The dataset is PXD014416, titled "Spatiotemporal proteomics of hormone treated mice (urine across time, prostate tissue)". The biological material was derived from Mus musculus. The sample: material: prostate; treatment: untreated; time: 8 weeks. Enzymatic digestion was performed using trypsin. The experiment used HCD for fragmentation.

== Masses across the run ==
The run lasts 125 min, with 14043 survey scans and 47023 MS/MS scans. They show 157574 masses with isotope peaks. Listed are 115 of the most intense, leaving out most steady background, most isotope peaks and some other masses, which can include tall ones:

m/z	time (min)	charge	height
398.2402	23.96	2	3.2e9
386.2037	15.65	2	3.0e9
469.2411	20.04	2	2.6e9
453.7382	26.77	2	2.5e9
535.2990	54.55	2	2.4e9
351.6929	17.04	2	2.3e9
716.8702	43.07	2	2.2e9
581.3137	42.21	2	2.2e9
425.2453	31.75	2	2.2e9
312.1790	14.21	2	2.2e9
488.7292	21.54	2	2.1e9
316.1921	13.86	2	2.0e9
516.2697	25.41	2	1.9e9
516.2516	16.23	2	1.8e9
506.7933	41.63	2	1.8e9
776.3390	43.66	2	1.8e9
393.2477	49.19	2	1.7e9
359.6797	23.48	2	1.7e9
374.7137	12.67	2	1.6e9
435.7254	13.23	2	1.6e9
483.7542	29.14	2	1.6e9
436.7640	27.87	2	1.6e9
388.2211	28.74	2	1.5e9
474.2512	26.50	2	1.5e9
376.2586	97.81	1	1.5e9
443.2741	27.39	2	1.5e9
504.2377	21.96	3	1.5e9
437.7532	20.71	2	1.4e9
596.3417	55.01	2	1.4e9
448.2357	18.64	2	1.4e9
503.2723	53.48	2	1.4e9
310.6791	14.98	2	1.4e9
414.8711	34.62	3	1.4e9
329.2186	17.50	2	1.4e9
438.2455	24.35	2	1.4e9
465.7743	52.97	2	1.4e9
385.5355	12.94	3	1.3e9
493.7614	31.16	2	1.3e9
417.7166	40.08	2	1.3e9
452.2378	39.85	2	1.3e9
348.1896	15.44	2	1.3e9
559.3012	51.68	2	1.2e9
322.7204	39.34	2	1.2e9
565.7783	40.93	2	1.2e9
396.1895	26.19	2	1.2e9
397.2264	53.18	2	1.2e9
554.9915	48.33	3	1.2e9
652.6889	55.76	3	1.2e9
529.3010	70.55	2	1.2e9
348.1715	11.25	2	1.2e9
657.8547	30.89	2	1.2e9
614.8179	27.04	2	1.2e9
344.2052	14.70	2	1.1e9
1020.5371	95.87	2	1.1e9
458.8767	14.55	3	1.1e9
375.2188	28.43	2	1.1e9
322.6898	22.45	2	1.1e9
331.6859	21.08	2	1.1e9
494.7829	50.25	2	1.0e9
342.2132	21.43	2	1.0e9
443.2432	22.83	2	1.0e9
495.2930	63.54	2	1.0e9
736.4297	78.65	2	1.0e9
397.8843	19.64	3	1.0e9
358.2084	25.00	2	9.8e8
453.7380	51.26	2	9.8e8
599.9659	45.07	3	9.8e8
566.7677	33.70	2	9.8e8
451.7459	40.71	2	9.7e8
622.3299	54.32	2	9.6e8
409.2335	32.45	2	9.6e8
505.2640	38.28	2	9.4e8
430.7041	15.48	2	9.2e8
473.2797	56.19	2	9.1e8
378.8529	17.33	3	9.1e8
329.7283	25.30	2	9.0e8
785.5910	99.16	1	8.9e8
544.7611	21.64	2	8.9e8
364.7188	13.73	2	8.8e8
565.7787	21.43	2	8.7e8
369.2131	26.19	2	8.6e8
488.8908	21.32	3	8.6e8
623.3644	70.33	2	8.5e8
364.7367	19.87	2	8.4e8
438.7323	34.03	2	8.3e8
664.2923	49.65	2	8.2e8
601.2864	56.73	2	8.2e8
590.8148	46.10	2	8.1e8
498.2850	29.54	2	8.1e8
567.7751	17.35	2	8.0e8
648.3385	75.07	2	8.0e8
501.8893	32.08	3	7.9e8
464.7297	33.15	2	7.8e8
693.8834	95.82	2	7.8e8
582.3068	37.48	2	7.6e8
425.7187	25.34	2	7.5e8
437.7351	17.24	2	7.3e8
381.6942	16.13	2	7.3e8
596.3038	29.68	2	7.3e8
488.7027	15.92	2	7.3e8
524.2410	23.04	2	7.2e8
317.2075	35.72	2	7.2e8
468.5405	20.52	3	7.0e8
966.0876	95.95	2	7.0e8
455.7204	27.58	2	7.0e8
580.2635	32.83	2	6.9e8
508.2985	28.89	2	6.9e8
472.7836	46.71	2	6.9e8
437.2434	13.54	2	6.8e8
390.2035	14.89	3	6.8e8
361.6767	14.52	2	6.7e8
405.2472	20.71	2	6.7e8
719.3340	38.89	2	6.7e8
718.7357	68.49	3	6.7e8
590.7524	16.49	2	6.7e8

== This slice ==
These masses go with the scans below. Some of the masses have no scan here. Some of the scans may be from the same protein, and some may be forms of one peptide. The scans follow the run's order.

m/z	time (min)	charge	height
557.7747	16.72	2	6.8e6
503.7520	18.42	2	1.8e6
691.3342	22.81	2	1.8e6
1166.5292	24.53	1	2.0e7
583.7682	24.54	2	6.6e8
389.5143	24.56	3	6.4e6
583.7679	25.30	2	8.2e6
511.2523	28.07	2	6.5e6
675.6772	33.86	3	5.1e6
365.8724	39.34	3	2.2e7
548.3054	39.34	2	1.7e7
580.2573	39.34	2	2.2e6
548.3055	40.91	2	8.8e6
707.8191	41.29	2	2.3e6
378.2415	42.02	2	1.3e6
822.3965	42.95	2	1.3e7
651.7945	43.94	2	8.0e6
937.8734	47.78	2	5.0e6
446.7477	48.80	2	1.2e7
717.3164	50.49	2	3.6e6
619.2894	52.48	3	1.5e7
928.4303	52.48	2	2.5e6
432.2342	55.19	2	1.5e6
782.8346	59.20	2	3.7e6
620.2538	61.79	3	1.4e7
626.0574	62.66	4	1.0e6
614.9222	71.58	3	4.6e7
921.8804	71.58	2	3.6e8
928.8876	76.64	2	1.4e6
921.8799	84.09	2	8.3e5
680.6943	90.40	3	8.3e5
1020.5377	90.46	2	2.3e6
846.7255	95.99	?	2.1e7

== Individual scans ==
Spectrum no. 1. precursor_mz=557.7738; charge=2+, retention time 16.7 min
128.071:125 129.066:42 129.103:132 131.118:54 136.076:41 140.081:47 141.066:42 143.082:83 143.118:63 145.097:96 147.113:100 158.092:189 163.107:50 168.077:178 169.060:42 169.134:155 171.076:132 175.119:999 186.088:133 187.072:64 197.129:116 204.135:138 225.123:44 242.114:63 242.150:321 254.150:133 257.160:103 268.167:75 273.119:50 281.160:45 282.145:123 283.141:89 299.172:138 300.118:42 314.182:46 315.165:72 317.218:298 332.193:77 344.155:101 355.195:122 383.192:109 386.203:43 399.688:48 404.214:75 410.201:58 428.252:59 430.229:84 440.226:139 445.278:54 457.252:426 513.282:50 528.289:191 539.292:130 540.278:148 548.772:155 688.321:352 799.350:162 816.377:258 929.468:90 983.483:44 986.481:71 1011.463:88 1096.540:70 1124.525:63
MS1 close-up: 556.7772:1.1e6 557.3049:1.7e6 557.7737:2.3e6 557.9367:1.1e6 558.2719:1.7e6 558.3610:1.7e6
Leading candidate: QGIQC[Carbamidomethyl]APGQR (confidence 0.99)
Peak annotations:
- 175.119: y1
- 457.252: y4
- 688.321: y6
- 242.150: int. IQ
- 816.377: y7
- 528.289: y5
- 158.092: a2
- 168.077: b2-H2O
- 799.350: y7-NH3
- 548.772: p-H2O^2
- 440.226: y4-NH3
- 299.172: b3
- 186.088: b2
- 282.145: b3-NH3
- 929.468: y8
- 283.141: int. PGQ
- 986.481: y9
- 410.201: b4-NH3
- 281.160: b3-H2O
- 169.060: b2-NH3

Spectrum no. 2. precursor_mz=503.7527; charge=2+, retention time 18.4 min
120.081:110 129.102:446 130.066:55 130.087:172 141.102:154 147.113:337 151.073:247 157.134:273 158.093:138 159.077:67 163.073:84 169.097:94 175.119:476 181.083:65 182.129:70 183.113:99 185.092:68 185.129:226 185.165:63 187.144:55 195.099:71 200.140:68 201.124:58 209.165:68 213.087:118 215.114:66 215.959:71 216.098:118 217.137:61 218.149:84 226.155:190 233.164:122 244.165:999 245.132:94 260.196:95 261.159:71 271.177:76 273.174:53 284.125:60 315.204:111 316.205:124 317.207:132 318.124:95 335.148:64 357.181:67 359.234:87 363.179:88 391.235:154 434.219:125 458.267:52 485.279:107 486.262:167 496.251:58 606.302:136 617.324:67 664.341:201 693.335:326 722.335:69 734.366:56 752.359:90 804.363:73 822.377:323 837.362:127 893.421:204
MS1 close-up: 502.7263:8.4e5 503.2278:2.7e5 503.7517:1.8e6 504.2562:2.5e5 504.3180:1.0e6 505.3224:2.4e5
Leading candidate: LAESTAVC[Carbamidomethyl]R (confidence 0.99)
Peak annotations:
- 175.119: y1
- 693.335: y6
- 822.377: y7
- 157.134: a2
- 185.129: b2
- 893.421: y8
- 158.093: y1-NH3
- 606.302: y5
- 434.219: y3
- 318.124: y2-NH3
- 804.363: y7-H2O
- 335.148: y2

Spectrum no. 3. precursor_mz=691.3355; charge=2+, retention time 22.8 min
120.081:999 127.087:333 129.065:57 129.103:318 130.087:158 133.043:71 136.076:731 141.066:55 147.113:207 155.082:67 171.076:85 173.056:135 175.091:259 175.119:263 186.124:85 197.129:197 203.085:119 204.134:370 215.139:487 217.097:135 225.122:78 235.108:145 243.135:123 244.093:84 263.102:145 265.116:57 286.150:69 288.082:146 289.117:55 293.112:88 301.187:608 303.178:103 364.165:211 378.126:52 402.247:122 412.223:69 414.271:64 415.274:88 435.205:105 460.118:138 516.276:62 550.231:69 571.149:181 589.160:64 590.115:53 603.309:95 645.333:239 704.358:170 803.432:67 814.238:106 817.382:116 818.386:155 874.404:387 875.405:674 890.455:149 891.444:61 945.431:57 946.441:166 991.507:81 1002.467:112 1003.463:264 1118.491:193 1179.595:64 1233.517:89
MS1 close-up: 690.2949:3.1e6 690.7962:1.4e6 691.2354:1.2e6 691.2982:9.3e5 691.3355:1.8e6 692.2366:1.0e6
Leading candidate: AMSTTSVTSSQPGK (confidence 0.99)
Peak annotations:
- 301.187: y3
- 204.134: y2
- 129.103: y1-H2O
- 175.091: a2
- 147.113: y1
- 704.358: y7
- 130.087: y1-NH3
- 890.455: y9
- 203.085: b2
- 603.309: y6
- 186.124: y2-H2O
- 991.507: y10
- 412.223: y4-NH3
- 803.432: y8
- 1179.595: y12
- 516.276: y5

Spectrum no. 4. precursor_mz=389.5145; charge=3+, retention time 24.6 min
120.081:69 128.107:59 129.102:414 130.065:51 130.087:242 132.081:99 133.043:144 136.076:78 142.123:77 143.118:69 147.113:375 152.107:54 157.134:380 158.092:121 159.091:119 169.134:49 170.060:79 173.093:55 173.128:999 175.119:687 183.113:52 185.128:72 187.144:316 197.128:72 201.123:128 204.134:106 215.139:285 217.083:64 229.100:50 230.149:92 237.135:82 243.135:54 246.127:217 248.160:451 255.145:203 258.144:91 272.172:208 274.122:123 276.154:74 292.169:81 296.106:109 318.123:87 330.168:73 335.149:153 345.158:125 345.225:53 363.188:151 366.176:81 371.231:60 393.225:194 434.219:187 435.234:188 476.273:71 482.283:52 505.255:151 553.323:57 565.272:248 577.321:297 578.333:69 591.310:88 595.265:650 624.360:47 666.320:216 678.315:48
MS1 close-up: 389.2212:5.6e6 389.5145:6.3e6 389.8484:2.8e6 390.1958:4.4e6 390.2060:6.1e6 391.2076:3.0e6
Relative to scan 2, the neutral mass is about 160.03 Da heavier. The peaks in common include scan 2's y1, y2 and y3. Moved by the same mass: that scan's b2 to 345.158 (b3 here).
Leading candidate: C[Carbamidomethyl]LAESTAVC[Carbamidomethyl]R (confidence 0.99)
Peak annotations:
- 175.119: y1
- 246.127: a2
- 434.219: y3
- 335.149: y2
- 505.255: y4
- 133.043: a1
- 345.158: b3
- 274.122: b2
- 158.092: y1-NH3
- 318.123: y2-NH3

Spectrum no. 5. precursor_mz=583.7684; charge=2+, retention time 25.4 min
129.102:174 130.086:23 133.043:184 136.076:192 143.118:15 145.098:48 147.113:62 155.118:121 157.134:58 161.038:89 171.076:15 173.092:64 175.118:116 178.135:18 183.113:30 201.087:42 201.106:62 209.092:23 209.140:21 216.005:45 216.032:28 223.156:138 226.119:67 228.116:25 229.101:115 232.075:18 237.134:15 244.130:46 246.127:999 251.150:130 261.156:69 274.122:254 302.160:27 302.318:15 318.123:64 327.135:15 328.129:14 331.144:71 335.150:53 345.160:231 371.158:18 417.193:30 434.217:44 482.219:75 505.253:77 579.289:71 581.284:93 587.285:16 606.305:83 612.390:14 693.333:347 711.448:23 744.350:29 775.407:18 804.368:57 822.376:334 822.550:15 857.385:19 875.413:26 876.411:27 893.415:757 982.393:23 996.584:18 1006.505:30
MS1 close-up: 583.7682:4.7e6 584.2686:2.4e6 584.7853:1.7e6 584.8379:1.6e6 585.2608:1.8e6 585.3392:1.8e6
The same neutral mass as scan 4, at another charge. The peaks in common include that scan's b2, b3, y1, y2, y3 and y4.
Leading candidate: C[Carbamidomethyl]LAESTAVC[Carbamidomethyl]R (confidence 0.99)
Peak annotations:
- 246.127: a2
- 893.415: y8
- 693.333: y6
- 822.376: y7
- 274.122: b2
- 345.160: b3
- 133.043: a1
- 175.118: y1
- 606.305: y5
- 505.253: y4
- 331.144: int. AVC[Carbamidomethyl]
- 318.123: y2-NH3
- 173.092: int. TA
- 804.368: y7-H2O
- 335.150: y2
- 145.098: int. TA-CO
- 434.217: y3
- 201.087: int. AE
- 417.193: y3-NH3
- 1006.505: y9
- 876.411: y8-H2O isotope
- 875.413: y8-H2O

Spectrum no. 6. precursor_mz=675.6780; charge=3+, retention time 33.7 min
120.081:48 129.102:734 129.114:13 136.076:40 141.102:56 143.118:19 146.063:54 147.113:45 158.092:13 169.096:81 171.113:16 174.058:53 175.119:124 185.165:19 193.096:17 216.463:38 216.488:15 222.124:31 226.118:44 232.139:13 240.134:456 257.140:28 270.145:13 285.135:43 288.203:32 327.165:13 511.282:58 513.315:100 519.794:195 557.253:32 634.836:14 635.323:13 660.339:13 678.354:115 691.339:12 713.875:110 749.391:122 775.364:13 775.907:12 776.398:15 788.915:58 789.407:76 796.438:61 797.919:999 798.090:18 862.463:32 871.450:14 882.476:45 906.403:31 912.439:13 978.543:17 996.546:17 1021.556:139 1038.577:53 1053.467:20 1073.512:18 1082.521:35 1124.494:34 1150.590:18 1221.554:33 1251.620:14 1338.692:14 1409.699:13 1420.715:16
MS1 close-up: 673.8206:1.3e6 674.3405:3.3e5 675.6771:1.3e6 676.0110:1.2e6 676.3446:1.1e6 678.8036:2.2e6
Leading candidate: [Acetyl]-MEKPAASTEPQGSRPALGR (confidence 0.99)
Peak annotations:
- 797.919: y16^2
- 240.134: int. PAA
- 519.794: y10^2
- 1021.556: y10-NH3
- 175.119: y1
- 749.391: y15^2
- 678.354: y13^2
- 713.875: y14^2
- 513.315: y5
- 169.096: int. PA
- 789.407: y16-NH3^2
- 796.438: y8-NH3
- 788.915: y16-H2O^2
- 511.282: y10-NH3^2
- 141.102: int. PA-CO
- 146.063: a1
- 174.058: b1
- 1038.577: y10
- 226.118: int. PQ
- 557.253: int. PAASTE
- 143.118: int. LG-CO
- 1150.590: y11-NH3
- 171.113: int. LG
- 634.836: y12^2
- 232.139: y2
- 129.114: imm. R
- 327.165: int. PAAS
- 1409.699: y14-NH3
- 158.092: y1-NH3

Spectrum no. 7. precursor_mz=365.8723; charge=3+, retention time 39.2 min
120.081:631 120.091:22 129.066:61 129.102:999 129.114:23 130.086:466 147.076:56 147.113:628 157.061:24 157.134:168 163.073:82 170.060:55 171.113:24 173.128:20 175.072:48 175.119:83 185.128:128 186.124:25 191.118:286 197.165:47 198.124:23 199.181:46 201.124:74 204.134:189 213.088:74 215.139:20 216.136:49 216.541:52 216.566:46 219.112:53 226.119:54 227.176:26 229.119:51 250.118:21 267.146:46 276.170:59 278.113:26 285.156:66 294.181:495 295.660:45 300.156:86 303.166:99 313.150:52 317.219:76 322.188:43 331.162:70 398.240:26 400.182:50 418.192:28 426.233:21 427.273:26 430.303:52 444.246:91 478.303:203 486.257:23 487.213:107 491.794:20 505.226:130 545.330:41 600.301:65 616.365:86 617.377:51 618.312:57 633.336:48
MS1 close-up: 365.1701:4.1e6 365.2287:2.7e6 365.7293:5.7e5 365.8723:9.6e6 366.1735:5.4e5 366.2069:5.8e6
Leading candidate: SSKDSLLAFK (confidence 0.99)
Peak annotations:
- 129.102: y1-H2O
- 120.081: imm. F
- 147.113: y1
- 294.181: y2
- 130.086: y1-NH3
- 191.118: int. AF-CO
- 478.303: y4
- 157.134: int. LA-CO
- 505.226: b5
- 185.128: int. LA
- 487.213: b5-H2O
- 303.166: b3
- 444.246: int. KDSL
- 201.124: int. SL
- 331.162: int. SKD
- 285.156: b3-H2O
- 600.301: b6-H2O
- 276.170: y2-H2O
- 618.312: b6
- 147.076: a2
- 219.112: int. AF
- 313.150: int. SKD-H2O
- 400.182: b4-H2O
- 216.136: int. SK
- 175.072: b2
- 199.181: int. LL-CO
- 418.192: b4
- 227.176: int. LL
- 157.061: b2-H2O
- 198.124: int. SK-H2O
- 173.128: int. SL-CO

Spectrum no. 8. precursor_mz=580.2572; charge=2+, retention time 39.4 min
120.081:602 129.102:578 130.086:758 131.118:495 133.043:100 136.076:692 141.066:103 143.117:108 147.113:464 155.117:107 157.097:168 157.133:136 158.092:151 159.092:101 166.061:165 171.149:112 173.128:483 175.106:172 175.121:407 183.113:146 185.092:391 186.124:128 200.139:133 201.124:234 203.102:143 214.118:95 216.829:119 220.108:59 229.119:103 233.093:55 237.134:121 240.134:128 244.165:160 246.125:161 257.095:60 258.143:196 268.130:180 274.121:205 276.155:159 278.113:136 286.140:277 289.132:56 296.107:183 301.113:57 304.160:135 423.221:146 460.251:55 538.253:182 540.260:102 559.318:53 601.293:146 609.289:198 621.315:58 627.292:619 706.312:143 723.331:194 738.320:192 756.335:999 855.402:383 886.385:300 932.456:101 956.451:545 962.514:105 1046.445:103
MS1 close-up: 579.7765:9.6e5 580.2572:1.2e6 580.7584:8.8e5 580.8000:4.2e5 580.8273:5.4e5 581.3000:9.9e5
Leading candidate: LC[Carbamidomethyl]YNADFEK (confidence 0.99)
Peak annotations:
- 130.086: y1-NH3
- 136.076: imm. Y
- 120.081: imm. F
- 129.102: y1-H2O
- 147.113: y1
- 886.385: y7
- 274.121: b2
- 609.289: y5
- 258.143: y2-H2O
- 723.331: y6
- 538.253: y4
- 246.125: a2
- 276.155: y2
- 423.221: y3
- 706.312: y6-NH3
- 1046.445: y8
- 133.043: imm. C(cam)
- 301.113: int. NAD
Apparently also in the isolation window: TTTVESSFMR (2+, m/z 579.78): b2 203.102, y4 540.260, y5 627.292, y6 756.335, y7 855.402, y8 956.451

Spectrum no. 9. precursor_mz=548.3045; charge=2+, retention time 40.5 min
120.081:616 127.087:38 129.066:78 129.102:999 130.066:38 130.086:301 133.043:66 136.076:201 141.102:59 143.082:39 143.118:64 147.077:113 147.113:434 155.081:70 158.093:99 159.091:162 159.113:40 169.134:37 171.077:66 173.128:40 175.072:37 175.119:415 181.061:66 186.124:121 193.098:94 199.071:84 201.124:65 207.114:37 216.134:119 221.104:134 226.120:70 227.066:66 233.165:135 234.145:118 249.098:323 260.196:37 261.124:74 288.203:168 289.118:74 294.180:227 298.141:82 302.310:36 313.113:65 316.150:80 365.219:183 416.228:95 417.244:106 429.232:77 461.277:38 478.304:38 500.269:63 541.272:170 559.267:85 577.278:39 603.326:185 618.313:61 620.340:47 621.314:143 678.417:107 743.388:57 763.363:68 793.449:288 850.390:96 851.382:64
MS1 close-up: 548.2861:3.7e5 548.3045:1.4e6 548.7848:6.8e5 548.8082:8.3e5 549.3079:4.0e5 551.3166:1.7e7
The same neutral mass as scan 7, at another charge. Shared peaks include scan 7's b2, b6, y1, y2 and y4.
Leading candidate: SSKDSLLAFK (confidence 0.99)
Peak annotations:
- 129.102: y1-H2O
- 120.081: imm. F
- 147.113: y1
- 130.086: y1-NH3
- 793.449: y7
- 294.180: y2
- 365.219: y3
- 147.077: a2
- 678.417: y6
- 298.141: int. DSL-H2O
- 316.150: int. DSL
- 618.313: b6
- 461.277: y8^2
- 478.304: y4
- 175.072: b2

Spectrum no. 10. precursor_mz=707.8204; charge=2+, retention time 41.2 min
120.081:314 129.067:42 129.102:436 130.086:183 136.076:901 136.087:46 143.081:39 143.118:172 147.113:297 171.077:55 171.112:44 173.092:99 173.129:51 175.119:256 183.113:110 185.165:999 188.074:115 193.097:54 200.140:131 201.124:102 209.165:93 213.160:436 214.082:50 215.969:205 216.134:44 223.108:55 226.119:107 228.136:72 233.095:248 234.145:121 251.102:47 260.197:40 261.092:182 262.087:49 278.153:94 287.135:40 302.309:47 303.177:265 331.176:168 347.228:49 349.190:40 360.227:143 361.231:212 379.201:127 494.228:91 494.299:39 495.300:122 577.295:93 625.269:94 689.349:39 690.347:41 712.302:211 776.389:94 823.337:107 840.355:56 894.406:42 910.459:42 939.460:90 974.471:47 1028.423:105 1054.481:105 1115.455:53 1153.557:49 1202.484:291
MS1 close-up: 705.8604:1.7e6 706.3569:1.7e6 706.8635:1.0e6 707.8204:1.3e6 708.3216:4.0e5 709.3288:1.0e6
Leading candidate: VISSGMQSMDTMK (confidence 0.99)
Peak annotations:
- 185.165: a2
- 213.160: b2
- 129.102: y1-H2O
- 147.113: y1
- 1202.484: y11
- 712.302: y6
- 130.086: y1-NH3
- 379.201: y3
- 823.337: y7-NH3
- 1028.423: y9
- 625.269: y5
- 278.153: y2
- 494.228: y4
- 840.355: y7
- 1115.455: y10

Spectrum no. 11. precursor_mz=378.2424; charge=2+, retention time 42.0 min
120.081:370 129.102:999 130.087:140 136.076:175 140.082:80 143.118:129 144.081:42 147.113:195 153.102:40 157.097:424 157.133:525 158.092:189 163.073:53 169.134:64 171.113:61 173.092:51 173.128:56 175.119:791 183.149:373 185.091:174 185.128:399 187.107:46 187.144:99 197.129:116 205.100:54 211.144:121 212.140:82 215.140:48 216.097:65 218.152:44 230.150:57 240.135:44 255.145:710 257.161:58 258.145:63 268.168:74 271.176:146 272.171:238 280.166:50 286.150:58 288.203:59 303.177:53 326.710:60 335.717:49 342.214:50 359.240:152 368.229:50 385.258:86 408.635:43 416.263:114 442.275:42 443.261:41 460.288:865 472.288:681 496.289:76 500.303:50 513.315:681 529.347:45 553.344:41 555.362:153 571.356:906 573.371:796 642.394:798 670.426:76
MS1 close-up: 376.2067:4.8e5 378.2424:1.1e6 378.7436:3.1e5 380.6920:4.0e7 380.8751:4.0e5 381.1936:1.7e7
Leading candidate: IAVSLPR (confidence 0.99)
Peak annotations:
- 571.356: y5
- 642.394: y6
- 175.119: y1
- 255.145: y2-NH3
- 472.288: y4
- 157.133: a2
- 185.128: b2
- 183.149: int. LP-CO
- 272.171: y2
- 158.092: y1-NH3
- 143.118: int. AV-CO
- 211.144: int. LP
- 385.258: y3
- 258.145: int. AVS
- 171.113: int. AV
- 368.229: y3-NH3
- 187.107: int. VS
- 240.135: int. AVS-H2O
- 553.344: y5-H2O

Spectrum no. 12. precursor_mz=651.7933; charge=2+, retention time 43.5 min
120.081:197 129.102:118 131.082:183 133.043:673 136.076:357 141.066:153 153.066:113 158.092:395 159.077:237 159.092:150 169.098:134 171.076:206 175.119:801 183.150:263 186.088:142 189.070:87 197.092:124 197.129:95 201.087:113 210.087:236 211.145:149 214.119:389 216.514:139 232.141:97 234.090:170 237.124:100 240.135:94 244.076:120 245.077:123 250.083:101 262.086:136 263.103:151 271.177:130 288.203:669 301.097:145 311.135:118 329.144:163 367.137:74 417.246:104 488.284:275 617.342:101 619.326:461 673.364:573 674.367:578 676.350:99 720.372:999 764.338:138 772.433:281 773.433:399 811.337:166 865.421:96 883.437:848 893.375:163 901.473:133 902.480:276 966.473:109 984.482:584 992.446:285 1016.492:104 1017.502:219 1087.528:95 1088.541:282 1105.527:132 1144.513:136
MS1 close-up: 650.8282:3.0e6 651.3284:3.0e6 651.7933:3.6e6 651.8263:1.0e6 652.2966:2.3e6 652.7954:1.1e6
Leading candidate: GTC[Carbamidomethyl]TYTMAELR (confidence 0.99)
Peak annotations:
- 720.372: y6
- 883.437: y7
- 175.119: y1
- 133.043: imm. C(cam)
- 288.203: y2
- 984.482: y8
- 619.326: y5
- 158.092: y1-NH3
- 136.076: imm. Y
- 488.284: y4
- 159.077: b2
- 131.082: a2
- 234.090: int. TC[Carbamidomethyl]-CO
- 141.066: b2-H2O
- 301.097: b3-H2O
- 1144.513: y9
- 262.086: int. TC[Carbamidomethyl]
- 271.177: y2-NH3
- 244.076: int. TC[Carbamidomethyl]-H2O
- 201.087: int. AE
- 966.473: y8-H2O
- 417.246: y3
- 865.421: y7-H2O

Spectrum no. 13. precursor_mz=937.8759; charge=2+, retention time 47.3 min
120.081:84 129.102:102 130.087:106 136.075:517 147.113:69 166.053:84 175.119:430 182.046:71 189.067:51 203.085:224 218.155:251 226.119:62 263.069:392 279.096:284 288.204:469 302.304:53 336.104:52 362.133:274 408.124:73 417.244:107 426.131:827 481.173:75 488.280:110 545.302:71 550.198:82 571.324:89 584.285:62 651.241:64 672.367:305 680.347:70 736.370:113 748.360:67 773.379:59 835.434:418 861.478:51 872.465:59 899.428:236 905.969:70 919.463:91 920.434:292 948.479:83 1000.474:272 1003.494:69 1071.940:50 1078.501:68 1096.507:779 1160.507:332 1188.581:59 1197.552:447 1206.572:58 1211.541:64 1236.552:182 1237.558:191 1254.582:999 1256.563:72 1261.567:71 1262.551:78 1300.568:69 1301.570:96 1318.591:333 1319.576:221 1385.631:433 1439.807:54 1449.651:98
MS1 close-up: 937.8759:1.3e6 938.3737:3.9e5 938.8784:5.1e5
Relative to scan 12, this peptide measures about 572.17 Da heavier. The peaks in common include that scan's y1, y2, y3 and y4.
Leading candidate: YDM[Oxidation]MGTC[Carbamidomethyl]TYTM[Oxidation]AELR (confidence 0.98)
Peak annotations:
- 1254.582: y11-CH4SO
- 426.131: b3
- 1096.507: y9-CH4SO
- 136.075: imm. Y
- 288.204: y2
- 1197.552: y10-CH4SO
- 175.119: y1
- 835.434: y7-CH4SO
- 1318.591: y11
- 1160.507: y9
- 672.367: y6-CH4SO
- 279.096: b2
- 362.133: b3-CH4SO
- 1000.474: y8
- 899.428: y7
- 736.370: y6
- 488.280: y4
- 417.244: y3
- 1301.570: y11-NH3
- 571.324: y5-CH4SO
- 550.198: b5-CH4SO
- 408.124: b3-H2O
- 1261.567: y10
- 1300.568: y11-H2O
- 651.241: b6-CH4SO
- 336.104: int. M[Oxidation]MG

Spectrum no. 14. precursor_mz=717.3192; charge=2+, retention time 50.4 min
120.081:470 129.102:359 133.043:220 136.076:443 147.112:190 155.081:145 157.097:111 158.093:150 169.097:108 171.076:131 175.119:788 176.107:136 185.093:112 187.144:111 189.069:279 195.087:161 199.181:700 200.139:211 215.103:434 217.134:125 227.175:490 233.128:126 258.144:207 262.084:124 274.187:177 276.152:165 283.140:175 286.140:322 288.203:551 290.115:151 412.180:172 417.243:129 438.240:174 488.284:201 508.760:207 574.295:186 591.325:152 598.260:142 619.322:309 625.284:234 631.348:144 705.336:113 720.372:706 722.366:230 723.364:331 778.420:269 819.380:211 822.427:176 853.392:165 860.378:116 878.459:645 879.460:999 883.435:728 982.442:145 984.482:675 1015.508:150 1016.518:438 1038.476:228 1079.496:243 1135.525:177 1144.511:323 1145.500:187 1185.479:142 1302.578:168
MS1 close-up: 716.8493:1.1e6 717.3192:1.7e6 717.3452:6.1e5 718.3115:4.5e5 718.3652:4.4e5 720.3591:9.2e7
Relative to scan 12, this peptide measures about 131.05 Da heavier. Recurring here: scan 12's y2, y3, y4, y5, y6, y7, y8 and y9.
Leading candidate: MGTC[Carbamidomethyl]TYTMAELR (confidence 0.90)
Peak annotations:
- 175.119: y1
- 883.435: y7
- 720.372: y6
- 984.482: y8
- 288.203: y2
- 136.076: imm. Y
- 1144.511: y9
- 619.322: y5
- 189.069: b2
- 133.043: imm. C(cam)
- 488.284: y4
- 1302.578: y11
- 290.115: b3
- 158.093: y1-NH3
- 417.243: y3

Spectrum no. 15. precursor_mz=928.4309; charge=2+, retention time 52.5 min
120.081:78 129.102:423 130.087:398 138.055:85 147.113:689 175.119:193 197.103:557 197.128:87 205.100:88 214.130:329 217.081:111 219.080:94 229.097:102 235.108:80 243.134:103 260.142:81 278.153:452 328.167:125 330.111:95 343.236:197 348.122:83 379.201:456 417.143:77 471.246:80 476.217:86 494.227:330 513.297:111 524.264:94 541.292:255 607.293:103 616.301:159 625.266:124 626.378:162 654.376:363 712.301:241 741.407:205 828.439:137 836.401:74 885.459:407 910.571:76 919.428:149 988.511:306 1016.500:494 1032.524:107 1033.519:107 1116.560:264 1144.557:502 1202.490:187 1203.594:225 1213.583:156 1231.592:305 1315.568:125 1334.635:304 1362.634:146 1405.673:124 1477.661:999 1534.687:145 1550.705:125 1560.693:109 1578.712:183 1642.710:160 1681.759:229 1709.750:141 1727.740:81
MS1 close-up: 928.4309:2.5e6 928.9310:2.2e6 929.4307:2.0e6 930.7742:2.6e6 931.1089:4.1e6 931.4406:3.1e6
Relative to scan 10, this peptide measures about 441.22 Da heavier. Shared peaks include scan 10's y1, y2, y3, y4, y5, y6 and y11. Moved by the same mass: scan 10's b2 to 654.376 (b6 here).
Leading candidate: GRPMVISSGMQSMDTMK (confidence 0.99)
Peak annotations:
- 1477.661: b14
- 147.113: y1
- 197.103: b2-NH3
- 1144.557: b11
- 1016.500: b10
- 379.201: y3
- 278.153: y2
- 129.102: y1-H2O
- 885.459: b9
- 130.087: y1-NH3
- 654.376: b6
- 494.227: y4
- 214.130: b2
- 988.511: a10
- 1231.592: b12
- 1334.635: a13
- 1116.560: a11
- 541.292: b5
- 712.301: y6
- 1681.759: a16
- 1203.594: a12
- 741.407: b7
- 1202.490: y11
- 1578.712: b15
- 626.378: a6
- 616.301: b12^2
- 1213.583: b12-H2O
- 919.428: p-H2O^2
- 1362.634: b13
- 1709.750: b16
- 828.439: b8
- 328.167: int. PMV
- 1315.568: y12
- 1550.705: a15
- 625.266: y5
- 217.081: int. DT
- 513.297: a5
- 1560.693: b15-H2O
- 607.293: b12-H2O^2
- 330.111: int. MDT-H2O
- 219.080: int. SM
- 524.264: b5-NH3
- 476.217: y4-H2O
- 348.122: int. MDT
- 260.142: y2-H2O

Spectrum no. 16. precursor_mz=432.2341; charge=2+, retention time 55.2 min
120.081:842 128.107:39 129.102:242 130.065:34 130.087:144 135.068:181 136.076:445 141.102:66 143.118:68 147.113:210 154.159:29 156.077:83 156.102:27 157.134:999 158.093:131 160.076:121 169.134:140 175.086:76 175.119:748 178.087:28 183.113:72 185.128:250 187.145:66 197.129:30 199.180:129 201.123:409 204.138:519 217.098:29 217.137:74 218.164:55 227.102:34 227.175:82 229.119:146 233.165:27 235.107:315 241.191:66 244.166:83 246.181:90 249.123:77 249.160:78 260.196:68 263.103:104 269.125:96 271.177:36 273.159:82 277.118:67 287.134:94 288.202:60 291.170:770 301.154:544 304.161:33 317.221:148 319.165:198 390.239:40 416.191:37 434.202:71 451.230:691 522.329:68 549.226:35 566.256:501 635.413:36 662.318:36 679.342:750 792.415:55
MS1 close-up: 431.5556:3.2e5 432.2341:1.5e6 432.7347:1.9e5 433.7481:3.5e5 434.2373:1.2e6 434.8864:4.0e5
Leading candidate: ALLDFER (confidence 0.99)
Peak annotations:
- 157.134: a2
- 120.081: imm. F
- 679.342: y5
- 175.119: y1
- 451.230: y3
- 566.256: y4
- 201.123: int. LD-CO
- 235.107: int. DF-CO
- 185.128: b2
- 229.119: int. LD
- 158.093: y1-NH3
- 199.180: int. LL-CO
- 263.103: int. DF
- 287.134: y2-NH3
- 227.175: int. LL
- 249.123: int. FE-CO
- 434.202: y3-NH3
- 277.118: int. FE
- 792.415: y6
- 662.318: y5-NH3
- 549.226: y4-NH3
- 304.161: y2

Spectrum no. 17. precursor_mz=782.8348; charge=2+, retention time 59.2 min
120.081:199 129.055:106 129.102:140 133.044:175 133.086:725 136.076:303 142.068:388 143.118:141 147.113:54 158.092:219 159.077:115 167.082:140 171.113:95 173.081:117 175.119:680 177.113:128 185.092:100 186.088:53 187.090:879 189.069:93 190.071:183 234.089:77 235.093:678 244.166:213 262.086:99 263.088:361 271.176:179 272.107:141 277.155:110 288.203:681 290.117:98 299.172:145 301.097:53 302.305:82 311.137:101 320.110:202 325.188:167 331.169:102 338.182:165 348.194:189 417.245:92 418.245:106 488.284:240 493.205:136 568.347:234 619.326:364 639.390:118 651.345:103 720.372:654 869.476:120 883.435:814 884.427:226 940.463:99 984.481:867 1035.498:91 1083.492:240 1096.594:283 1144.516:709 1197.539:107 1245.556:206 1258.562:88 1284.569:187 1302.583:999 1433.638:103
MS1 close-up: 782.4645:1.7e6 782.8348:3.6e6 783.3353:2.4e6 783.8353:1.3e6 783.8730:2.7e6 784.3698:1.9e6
Against scan 14, the neutral mass is about 131.03 Da heavier. Recurring here: that scan's y3, y4, y5, y6, y7, y8, y9 and y11.
Leading candidate: MMGTC[Carbamidomethyl]TYTMAELR (confidence 0.99)
Peak annotations:
- 1302.583: y11
- 984.481: y8
- 883.435: y7
- 1144.516: y9
- 288.203: y2
- 175.119: y1
- 235.093: a2
- 720.372: y6
- 619.326: y5
- 263.088: b2
- 136.076: imm. Y
- 488.284: y4
- 158.092: y1-NH3
- 1245.556: y10
- 320.110: b3
- 1284.569: y11-H2O
- 271.176: y2-NH3
- 133.044: imm. C(cam)
- 272.107: int. MGT-H2O
- 159.077: int. GT
- 1433.638: y12
- 262.086: int. TC[Carbamidomethyl]
- 290.117: int. MGT
- 189.069: int. MG
- 417.245: y3
- 234.089: int. TC[Carbamidomethyl]-CO

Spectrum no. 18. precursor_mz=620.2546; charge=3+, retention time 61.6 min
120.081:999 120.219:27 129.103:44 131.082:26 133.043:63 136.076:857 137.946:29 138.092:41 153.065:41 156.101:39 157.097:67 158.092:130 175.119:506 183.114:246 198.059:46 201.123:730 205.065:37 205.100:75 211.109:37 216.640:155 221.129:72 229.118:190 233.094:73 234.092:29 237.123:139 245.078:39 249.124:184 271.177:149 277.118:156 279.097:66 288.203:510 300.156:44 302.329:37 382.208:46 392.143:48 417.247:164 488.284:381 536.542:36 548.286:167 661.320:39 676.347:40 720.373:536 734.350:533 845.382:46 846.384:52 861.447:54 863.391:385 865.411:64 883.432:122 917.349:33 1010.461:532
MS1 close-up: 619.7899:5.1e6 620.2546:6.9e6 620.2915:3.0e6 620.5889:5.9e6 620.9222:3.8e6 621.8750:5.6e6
Against scan 13, the neutral mass is about 16.00 Da lighter. Shared peaks include scan 13's b2, y1, y2, y3 and y4. Moved by the same mass: scan 13's y6 to 720.373, y7 to 883.432.
Leading candidate: YDMM[Oxidation]GTC[Carbamidomethyl]TYTMAELR (confidence 0.60); or YDM[Oxidation]MGTC[Carbamidomethyl]TYTMAELR (confidence 0.40)
Same sequence; the site is what is uncertain.
Peak annotations, taking the likeliest candidate:
- 136.076: imm. Y
- 720.373: y6
- 288.203: y2
- 175.119: y1
- 488.284: y4
- 417.247: y3
- 271.177: y2-NH3
- 158.092: y1-NH3
- 883.432: y7
- 279.097: b2
- 133.043: imm. C(cam)

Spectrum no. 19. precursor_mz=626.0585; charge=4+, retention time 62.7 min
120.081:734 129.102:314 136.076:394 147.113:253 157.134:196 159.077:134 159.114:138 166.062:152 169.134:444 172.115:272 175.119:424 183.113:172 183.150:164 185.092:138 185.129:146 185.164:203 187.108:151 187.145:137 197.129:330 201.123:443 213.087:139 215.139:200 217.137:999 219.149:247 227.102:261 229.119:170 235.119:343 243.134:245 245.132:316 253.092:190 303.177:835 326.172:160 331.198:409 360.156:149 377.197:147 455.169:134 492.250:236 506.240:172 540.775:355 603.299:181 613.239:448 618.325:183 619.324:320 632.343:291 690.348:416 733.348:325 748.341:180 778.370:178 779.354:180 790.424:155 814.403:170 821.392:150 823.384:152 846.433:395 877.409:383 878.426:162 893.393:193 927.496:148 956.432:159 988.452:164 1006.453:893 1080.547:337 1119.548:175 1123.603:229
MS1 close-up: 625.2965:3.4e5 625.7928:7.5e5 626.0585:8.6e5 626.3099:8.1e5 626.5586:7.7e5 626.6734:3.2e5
Leading candidate: SAMAHDPISPVLSDPHLDTVDQR (confidence 0.90)
Peak annotations:
- 303.177: y2
- 613.239: b6
- 175.119: y1
- 846.433: y7
- 540.775: y9^2
- 1080.547: y9
- 733.348: y6
- 492.250: y8^2
- 618.325: y5
- 326.172: int. DPI
- 823.384: b8
- 455.169: int. MAHD
- 159.077: b2

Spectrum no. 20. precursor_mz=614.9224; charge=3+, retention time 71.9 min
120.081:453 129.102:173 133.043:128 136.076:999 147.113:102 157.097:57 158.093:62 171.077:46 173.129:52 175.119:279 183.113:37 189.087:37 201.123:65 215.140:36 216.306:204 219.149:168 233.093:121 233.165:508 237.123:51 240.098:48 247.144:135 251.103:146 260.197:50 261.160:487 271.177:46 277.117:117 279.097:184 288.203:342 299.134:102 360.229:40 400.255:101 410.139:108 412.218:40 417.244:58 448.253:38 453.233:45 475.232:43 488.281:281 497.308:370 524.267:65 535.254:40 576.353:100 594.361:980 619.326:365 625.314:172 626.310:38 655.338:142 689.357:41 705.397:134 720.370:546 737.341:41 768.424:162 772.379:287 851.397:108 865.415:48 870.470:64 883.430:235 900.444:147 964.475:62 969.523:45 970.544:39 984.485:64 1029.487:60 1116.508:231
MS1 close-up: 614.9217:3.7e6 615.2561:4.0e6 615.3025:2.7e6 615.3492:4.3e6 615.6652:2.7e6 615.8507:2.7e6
Against scan 13, this peptide measures about 31.99 Da lighter. The peaks in common include that scan's b2, y1, y2, y3 and y4.
Leading candidate: YDMMGTC[Carbamidomethyl]TYTMAELR (confidence 0.99)
Peak annotations:
- 136.076: imm. Y
- 720.370: y6
- 619.326: y5
- 288.203: y2
- 488.281: y4
- 175.119: y1
- 883.430: y7
- 279.097: b2
- 251.103: a2
- 133.043: imm. C(cam)
- 410.139: b3
- 984.485: y8
- 158.093: y1-NH3
- 417.244: y3
- 865.415: y7-H2O
- 271.177: y2-NH3
Apparently also in the isolation window: DLKPSNLLLNTTC[Carbamidomethyl]DLK (3+, m/z 615.66): y1 147.113, y2 260.197, y4 535.254, b6 655.338, b7 768.424, y7 851.397, y8 964.475

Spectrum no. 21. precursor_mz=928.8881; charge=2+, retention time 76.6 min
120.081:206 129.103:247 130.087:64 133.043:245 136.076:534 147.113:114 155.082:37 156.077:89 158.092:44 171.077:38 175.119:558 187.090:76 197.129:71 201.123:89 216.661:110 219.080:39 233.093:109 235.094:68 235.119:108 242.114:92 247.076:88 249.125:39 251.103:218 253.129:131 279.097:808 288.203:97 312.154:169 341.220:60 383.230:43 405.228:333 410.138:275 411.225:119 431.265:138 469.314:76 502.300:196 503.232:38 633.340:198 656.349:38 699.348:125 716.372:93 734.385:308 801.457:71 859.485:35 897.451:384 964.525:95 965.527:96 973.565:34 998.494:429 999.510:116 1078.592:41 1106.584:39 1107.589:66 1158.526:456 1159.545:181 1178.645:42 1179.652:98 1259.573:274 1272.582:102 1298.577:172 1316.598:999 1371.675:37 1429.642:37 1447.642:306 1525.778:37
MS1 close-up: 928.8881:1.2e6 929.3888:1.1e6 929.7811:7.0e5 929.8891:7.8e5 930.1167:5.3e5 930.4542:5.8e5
Relative to scan 20, this peptide measures about 14.02 Da heavier. Recurring here: scan 20's b2, b3, y1 and y2. Shifted by that mass: that scan's y3 to 431.265, y4 to 502.300, y5 to 633.340, y6 to 734.385, y7 to 897.451.
Leading candidate: YDMMGTC[Carbamidomethyl]TYTMAE[Methyl]LR (confidence 0.90)
Peak annotations:
- 1316.598: y11
- 279.097: b2
- 175.119: y1
- 136.076: imm. Y
- 1158.526: y9
- 998.494: y8
- 897.451: y7
- 734.385: y6
- 1447.642: y12
- 410.138: b3
- 1259.573: y10
- 133.043: imm. C(cam)
- 251.103: a2
- 633.340: y5
- 502.300: y4
- 1298.577: y11-H2O
- 431.265: y3
- 233.093: int. TM
- 288.203: y2
- 716.372: y6-H2O
- 247.076: int. DM
- 158.092: y1-NH3
- 219.080: int. DM-CO
- 1429.642: y12-H2O

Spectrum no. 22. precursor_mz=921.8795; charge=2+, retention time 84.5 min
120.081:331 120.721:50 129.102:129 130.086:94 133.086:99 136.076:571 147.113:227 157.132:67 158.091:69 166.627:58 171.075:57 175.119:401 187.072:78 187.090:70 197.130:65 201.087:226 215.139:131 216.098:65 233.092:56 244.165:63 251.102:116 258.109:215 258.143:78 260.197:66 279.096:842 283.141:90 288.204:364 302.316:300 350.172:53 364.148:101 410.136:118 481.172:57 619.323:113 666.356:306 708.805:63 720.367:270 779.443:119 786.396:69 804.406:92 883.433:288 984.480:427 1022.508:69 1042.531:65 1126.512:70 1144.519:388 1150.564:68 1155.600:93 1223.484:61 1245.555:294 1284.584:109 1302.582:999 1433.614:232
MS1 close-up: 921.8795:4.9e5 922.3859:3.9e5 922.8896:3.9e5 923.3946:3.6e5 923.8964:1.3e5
Same neutral mass as scan 20, in a different charge state, but 13 min later. The peaks in common include scan 20's b2, b3, y1, y2, y5, y6, y7 and y8.
Leading candidate: YDMMGTC[Carbamidomethyl]TYTMAELR (confidence 0.99)
Peak annotations:
- 1302.582: y11
- 279.096: b2
- 136.076: imm. Y
- 984.480: y8
- 175.119: y1
- 1144.519: y9
- 288.204: y2
- 1245.555: y10
- 883.433: y7
- 720.367: y6
- 1433.614: y12
- 201.087: int. AE
- 410.136: b3
- 251.102: a2
- 619.323: y5
- 1284.584: y11-H2O
- 1126.512: y9-H2O
- 158.091: y1-NH3
- 708.805: y12-NH3^2

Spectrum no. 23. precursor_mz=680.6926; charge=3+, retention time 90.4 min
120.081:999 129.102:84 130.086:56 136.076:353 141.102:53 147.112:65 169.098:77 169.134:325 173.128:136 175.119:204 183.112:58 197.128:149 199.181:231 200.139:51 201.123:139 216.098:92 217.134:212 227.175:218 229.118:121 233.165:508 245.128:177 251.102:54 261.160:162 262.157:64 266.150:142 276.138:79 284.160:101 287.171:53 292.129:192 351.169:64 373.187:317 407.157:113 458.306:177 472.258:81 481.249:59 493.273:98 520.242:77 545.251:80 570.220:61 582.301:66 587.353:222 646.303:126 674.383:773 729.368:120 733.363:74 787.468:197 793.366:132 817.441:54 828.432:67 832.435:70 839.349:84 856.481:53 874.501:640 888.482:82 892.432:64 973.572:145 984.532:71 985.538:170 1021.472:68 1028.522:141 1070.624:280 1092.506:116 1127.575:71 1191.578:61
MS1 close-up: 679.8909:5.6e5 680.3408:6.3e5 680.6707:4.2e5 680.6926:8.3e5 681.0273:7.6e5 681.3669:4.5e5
Leading candidate: IDYQYSSLPVSLSEGLLR (confidence 0.99)
Peak annotations:
- 674.383: y6
- 874.501: y8
- 136.076: imm. Y
- 1070.624: y10
- 587.353: y5
- 175.119: y1
- 787.468: y7
- 458.306: y4
- 973.572: y9
- 266.150: int. PVS-H2O
- 201.123: a2
- 229.118: b2
- 407.157: int. DYQ
- 284.160: int. PVS
- 520.242: b4
- 570.220: int. DYQY
- 856.481: y8-H2O

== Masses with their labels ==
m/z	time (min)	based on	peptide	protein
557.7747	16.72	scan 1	QGIQC[Carbamidomethyl]APGQR	Fcgbpl1
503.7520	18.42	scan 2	LAESTAVC[Carbamidomethyl]R	Fcgbpl1
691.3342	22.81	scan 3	AMSTTSVTSSQPGK	Dbnl
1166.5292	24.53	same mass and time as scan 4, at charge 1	C[Carbamidomethyl]LAESTAVC[Carbamidomethyl]R	Fcgbpl1
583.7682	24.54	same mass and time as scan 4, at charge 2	C[Carbamidomethyl]LAESTAVC[Carbamidomethyl]R	Fcgbpl1
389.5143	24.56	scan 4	C[Carbamidomethyl]LAESTAVC[Carbamidomethyl]R	Fcgbpl1
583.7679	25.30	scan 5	C[Carbamidomethyl]LAESTAVC[Carbamidomethyl]R	Fcgbpl1
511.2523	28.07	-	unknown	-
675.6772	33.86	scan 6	[Acetyl]-MEKPAASTEPQGSRPALGR	Stard10
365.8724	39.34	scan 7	SSKDSLLAFK	Fcgbpl1
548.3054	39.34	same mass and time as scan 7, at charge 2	SSKDSLLAFK	Fcgbpl1
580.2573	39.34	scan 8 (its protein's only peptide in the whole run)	LC[Carbamidomethyl]YNADFEK	Gstm7 (rests on one peptide)
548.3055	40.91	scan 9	SSKDSLLAFK	Fcgbpl1
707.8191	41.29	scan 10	VISSGMQSMDTMK	Nans
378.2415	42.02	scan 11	IAVSLPR	Sgsm3
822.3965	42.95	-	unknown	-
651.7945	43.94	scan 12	GTC[Carbamidomethyl]TYTMAELR	Fcgbpl1
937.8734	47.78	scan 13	YDM[Oxidation]MGTC[Carbamidomethyl]TYTM[Oxidation]AELR	Fcgbpl1
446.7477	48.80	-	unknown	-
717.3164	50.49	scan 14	MGTC[Carbamidomethyl]TYTMAELR	Fcgbpl1
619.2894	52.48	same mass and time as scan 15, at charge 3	GRPMVISSGMQSMDTMK	Nans
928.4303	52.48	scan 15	GRPMVISSGMQSMDTMK	Nans
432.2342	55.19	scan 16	ALLDFER	Sgsm3
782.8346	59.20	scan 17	MMGTC[Carbamidomethyl]TYTMAELR	Fcgbpl1
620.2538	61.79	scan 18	YDMM[Oxidation]GTC[Carbamidomethyl]TYTMAELR (site uncertain)	Fcgbpl1
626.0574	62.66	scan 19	SAMAHDPISPVLSDPHLDTVDQR	Fam20b
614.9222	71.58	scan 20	YDMMGTC[Carbamidomethyl]TYTMAELR	Fcgbpl1
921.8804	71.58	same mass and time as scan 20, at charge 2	YDMMGTC[Carbamidomethyl]TYTMAELR	Fcgbpl1
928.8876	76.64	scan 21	YDMMGTC[Carbamidomethyl]TYTMAE[Methyl]LR	Fcgbpl1
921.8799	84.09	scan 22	YDMMGTC[Carbamidomethyl]TYTMAELR	Fcgbpl1
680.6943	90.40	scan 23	IDYQYSSLPVSLSEGLLR	Fcgbpl1
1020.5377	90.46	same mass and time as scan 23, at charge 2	IDYQYSSLPVSLSEGLLR	Fcgbpl1
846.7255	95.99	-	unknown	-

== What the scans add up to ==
- Scans 1, 2, 4, 5, 7, 9, 12, 13, 14, 17, 18, 20, 21, 22 and 23: 9 peptides of Mucin-2 (Fcgbpl1, E9PVG8). These scans cover residues 29-38, 48-57, 72-96 and 136-153 of its 2581 residues.
- Scans 10 and 15: 2 peptides of N-acetylneuraminate-9-phosphate synthase (Nans, Q99J77). These scans cover residues 150-166 of its 359 residues.
- Scans 11 and 16: 2 peptides of Small G protein signaling modulator 3 (Sgsm3, Q8VCZ6). These scans cover residues 97-103 and 487-493 of its 750 residues.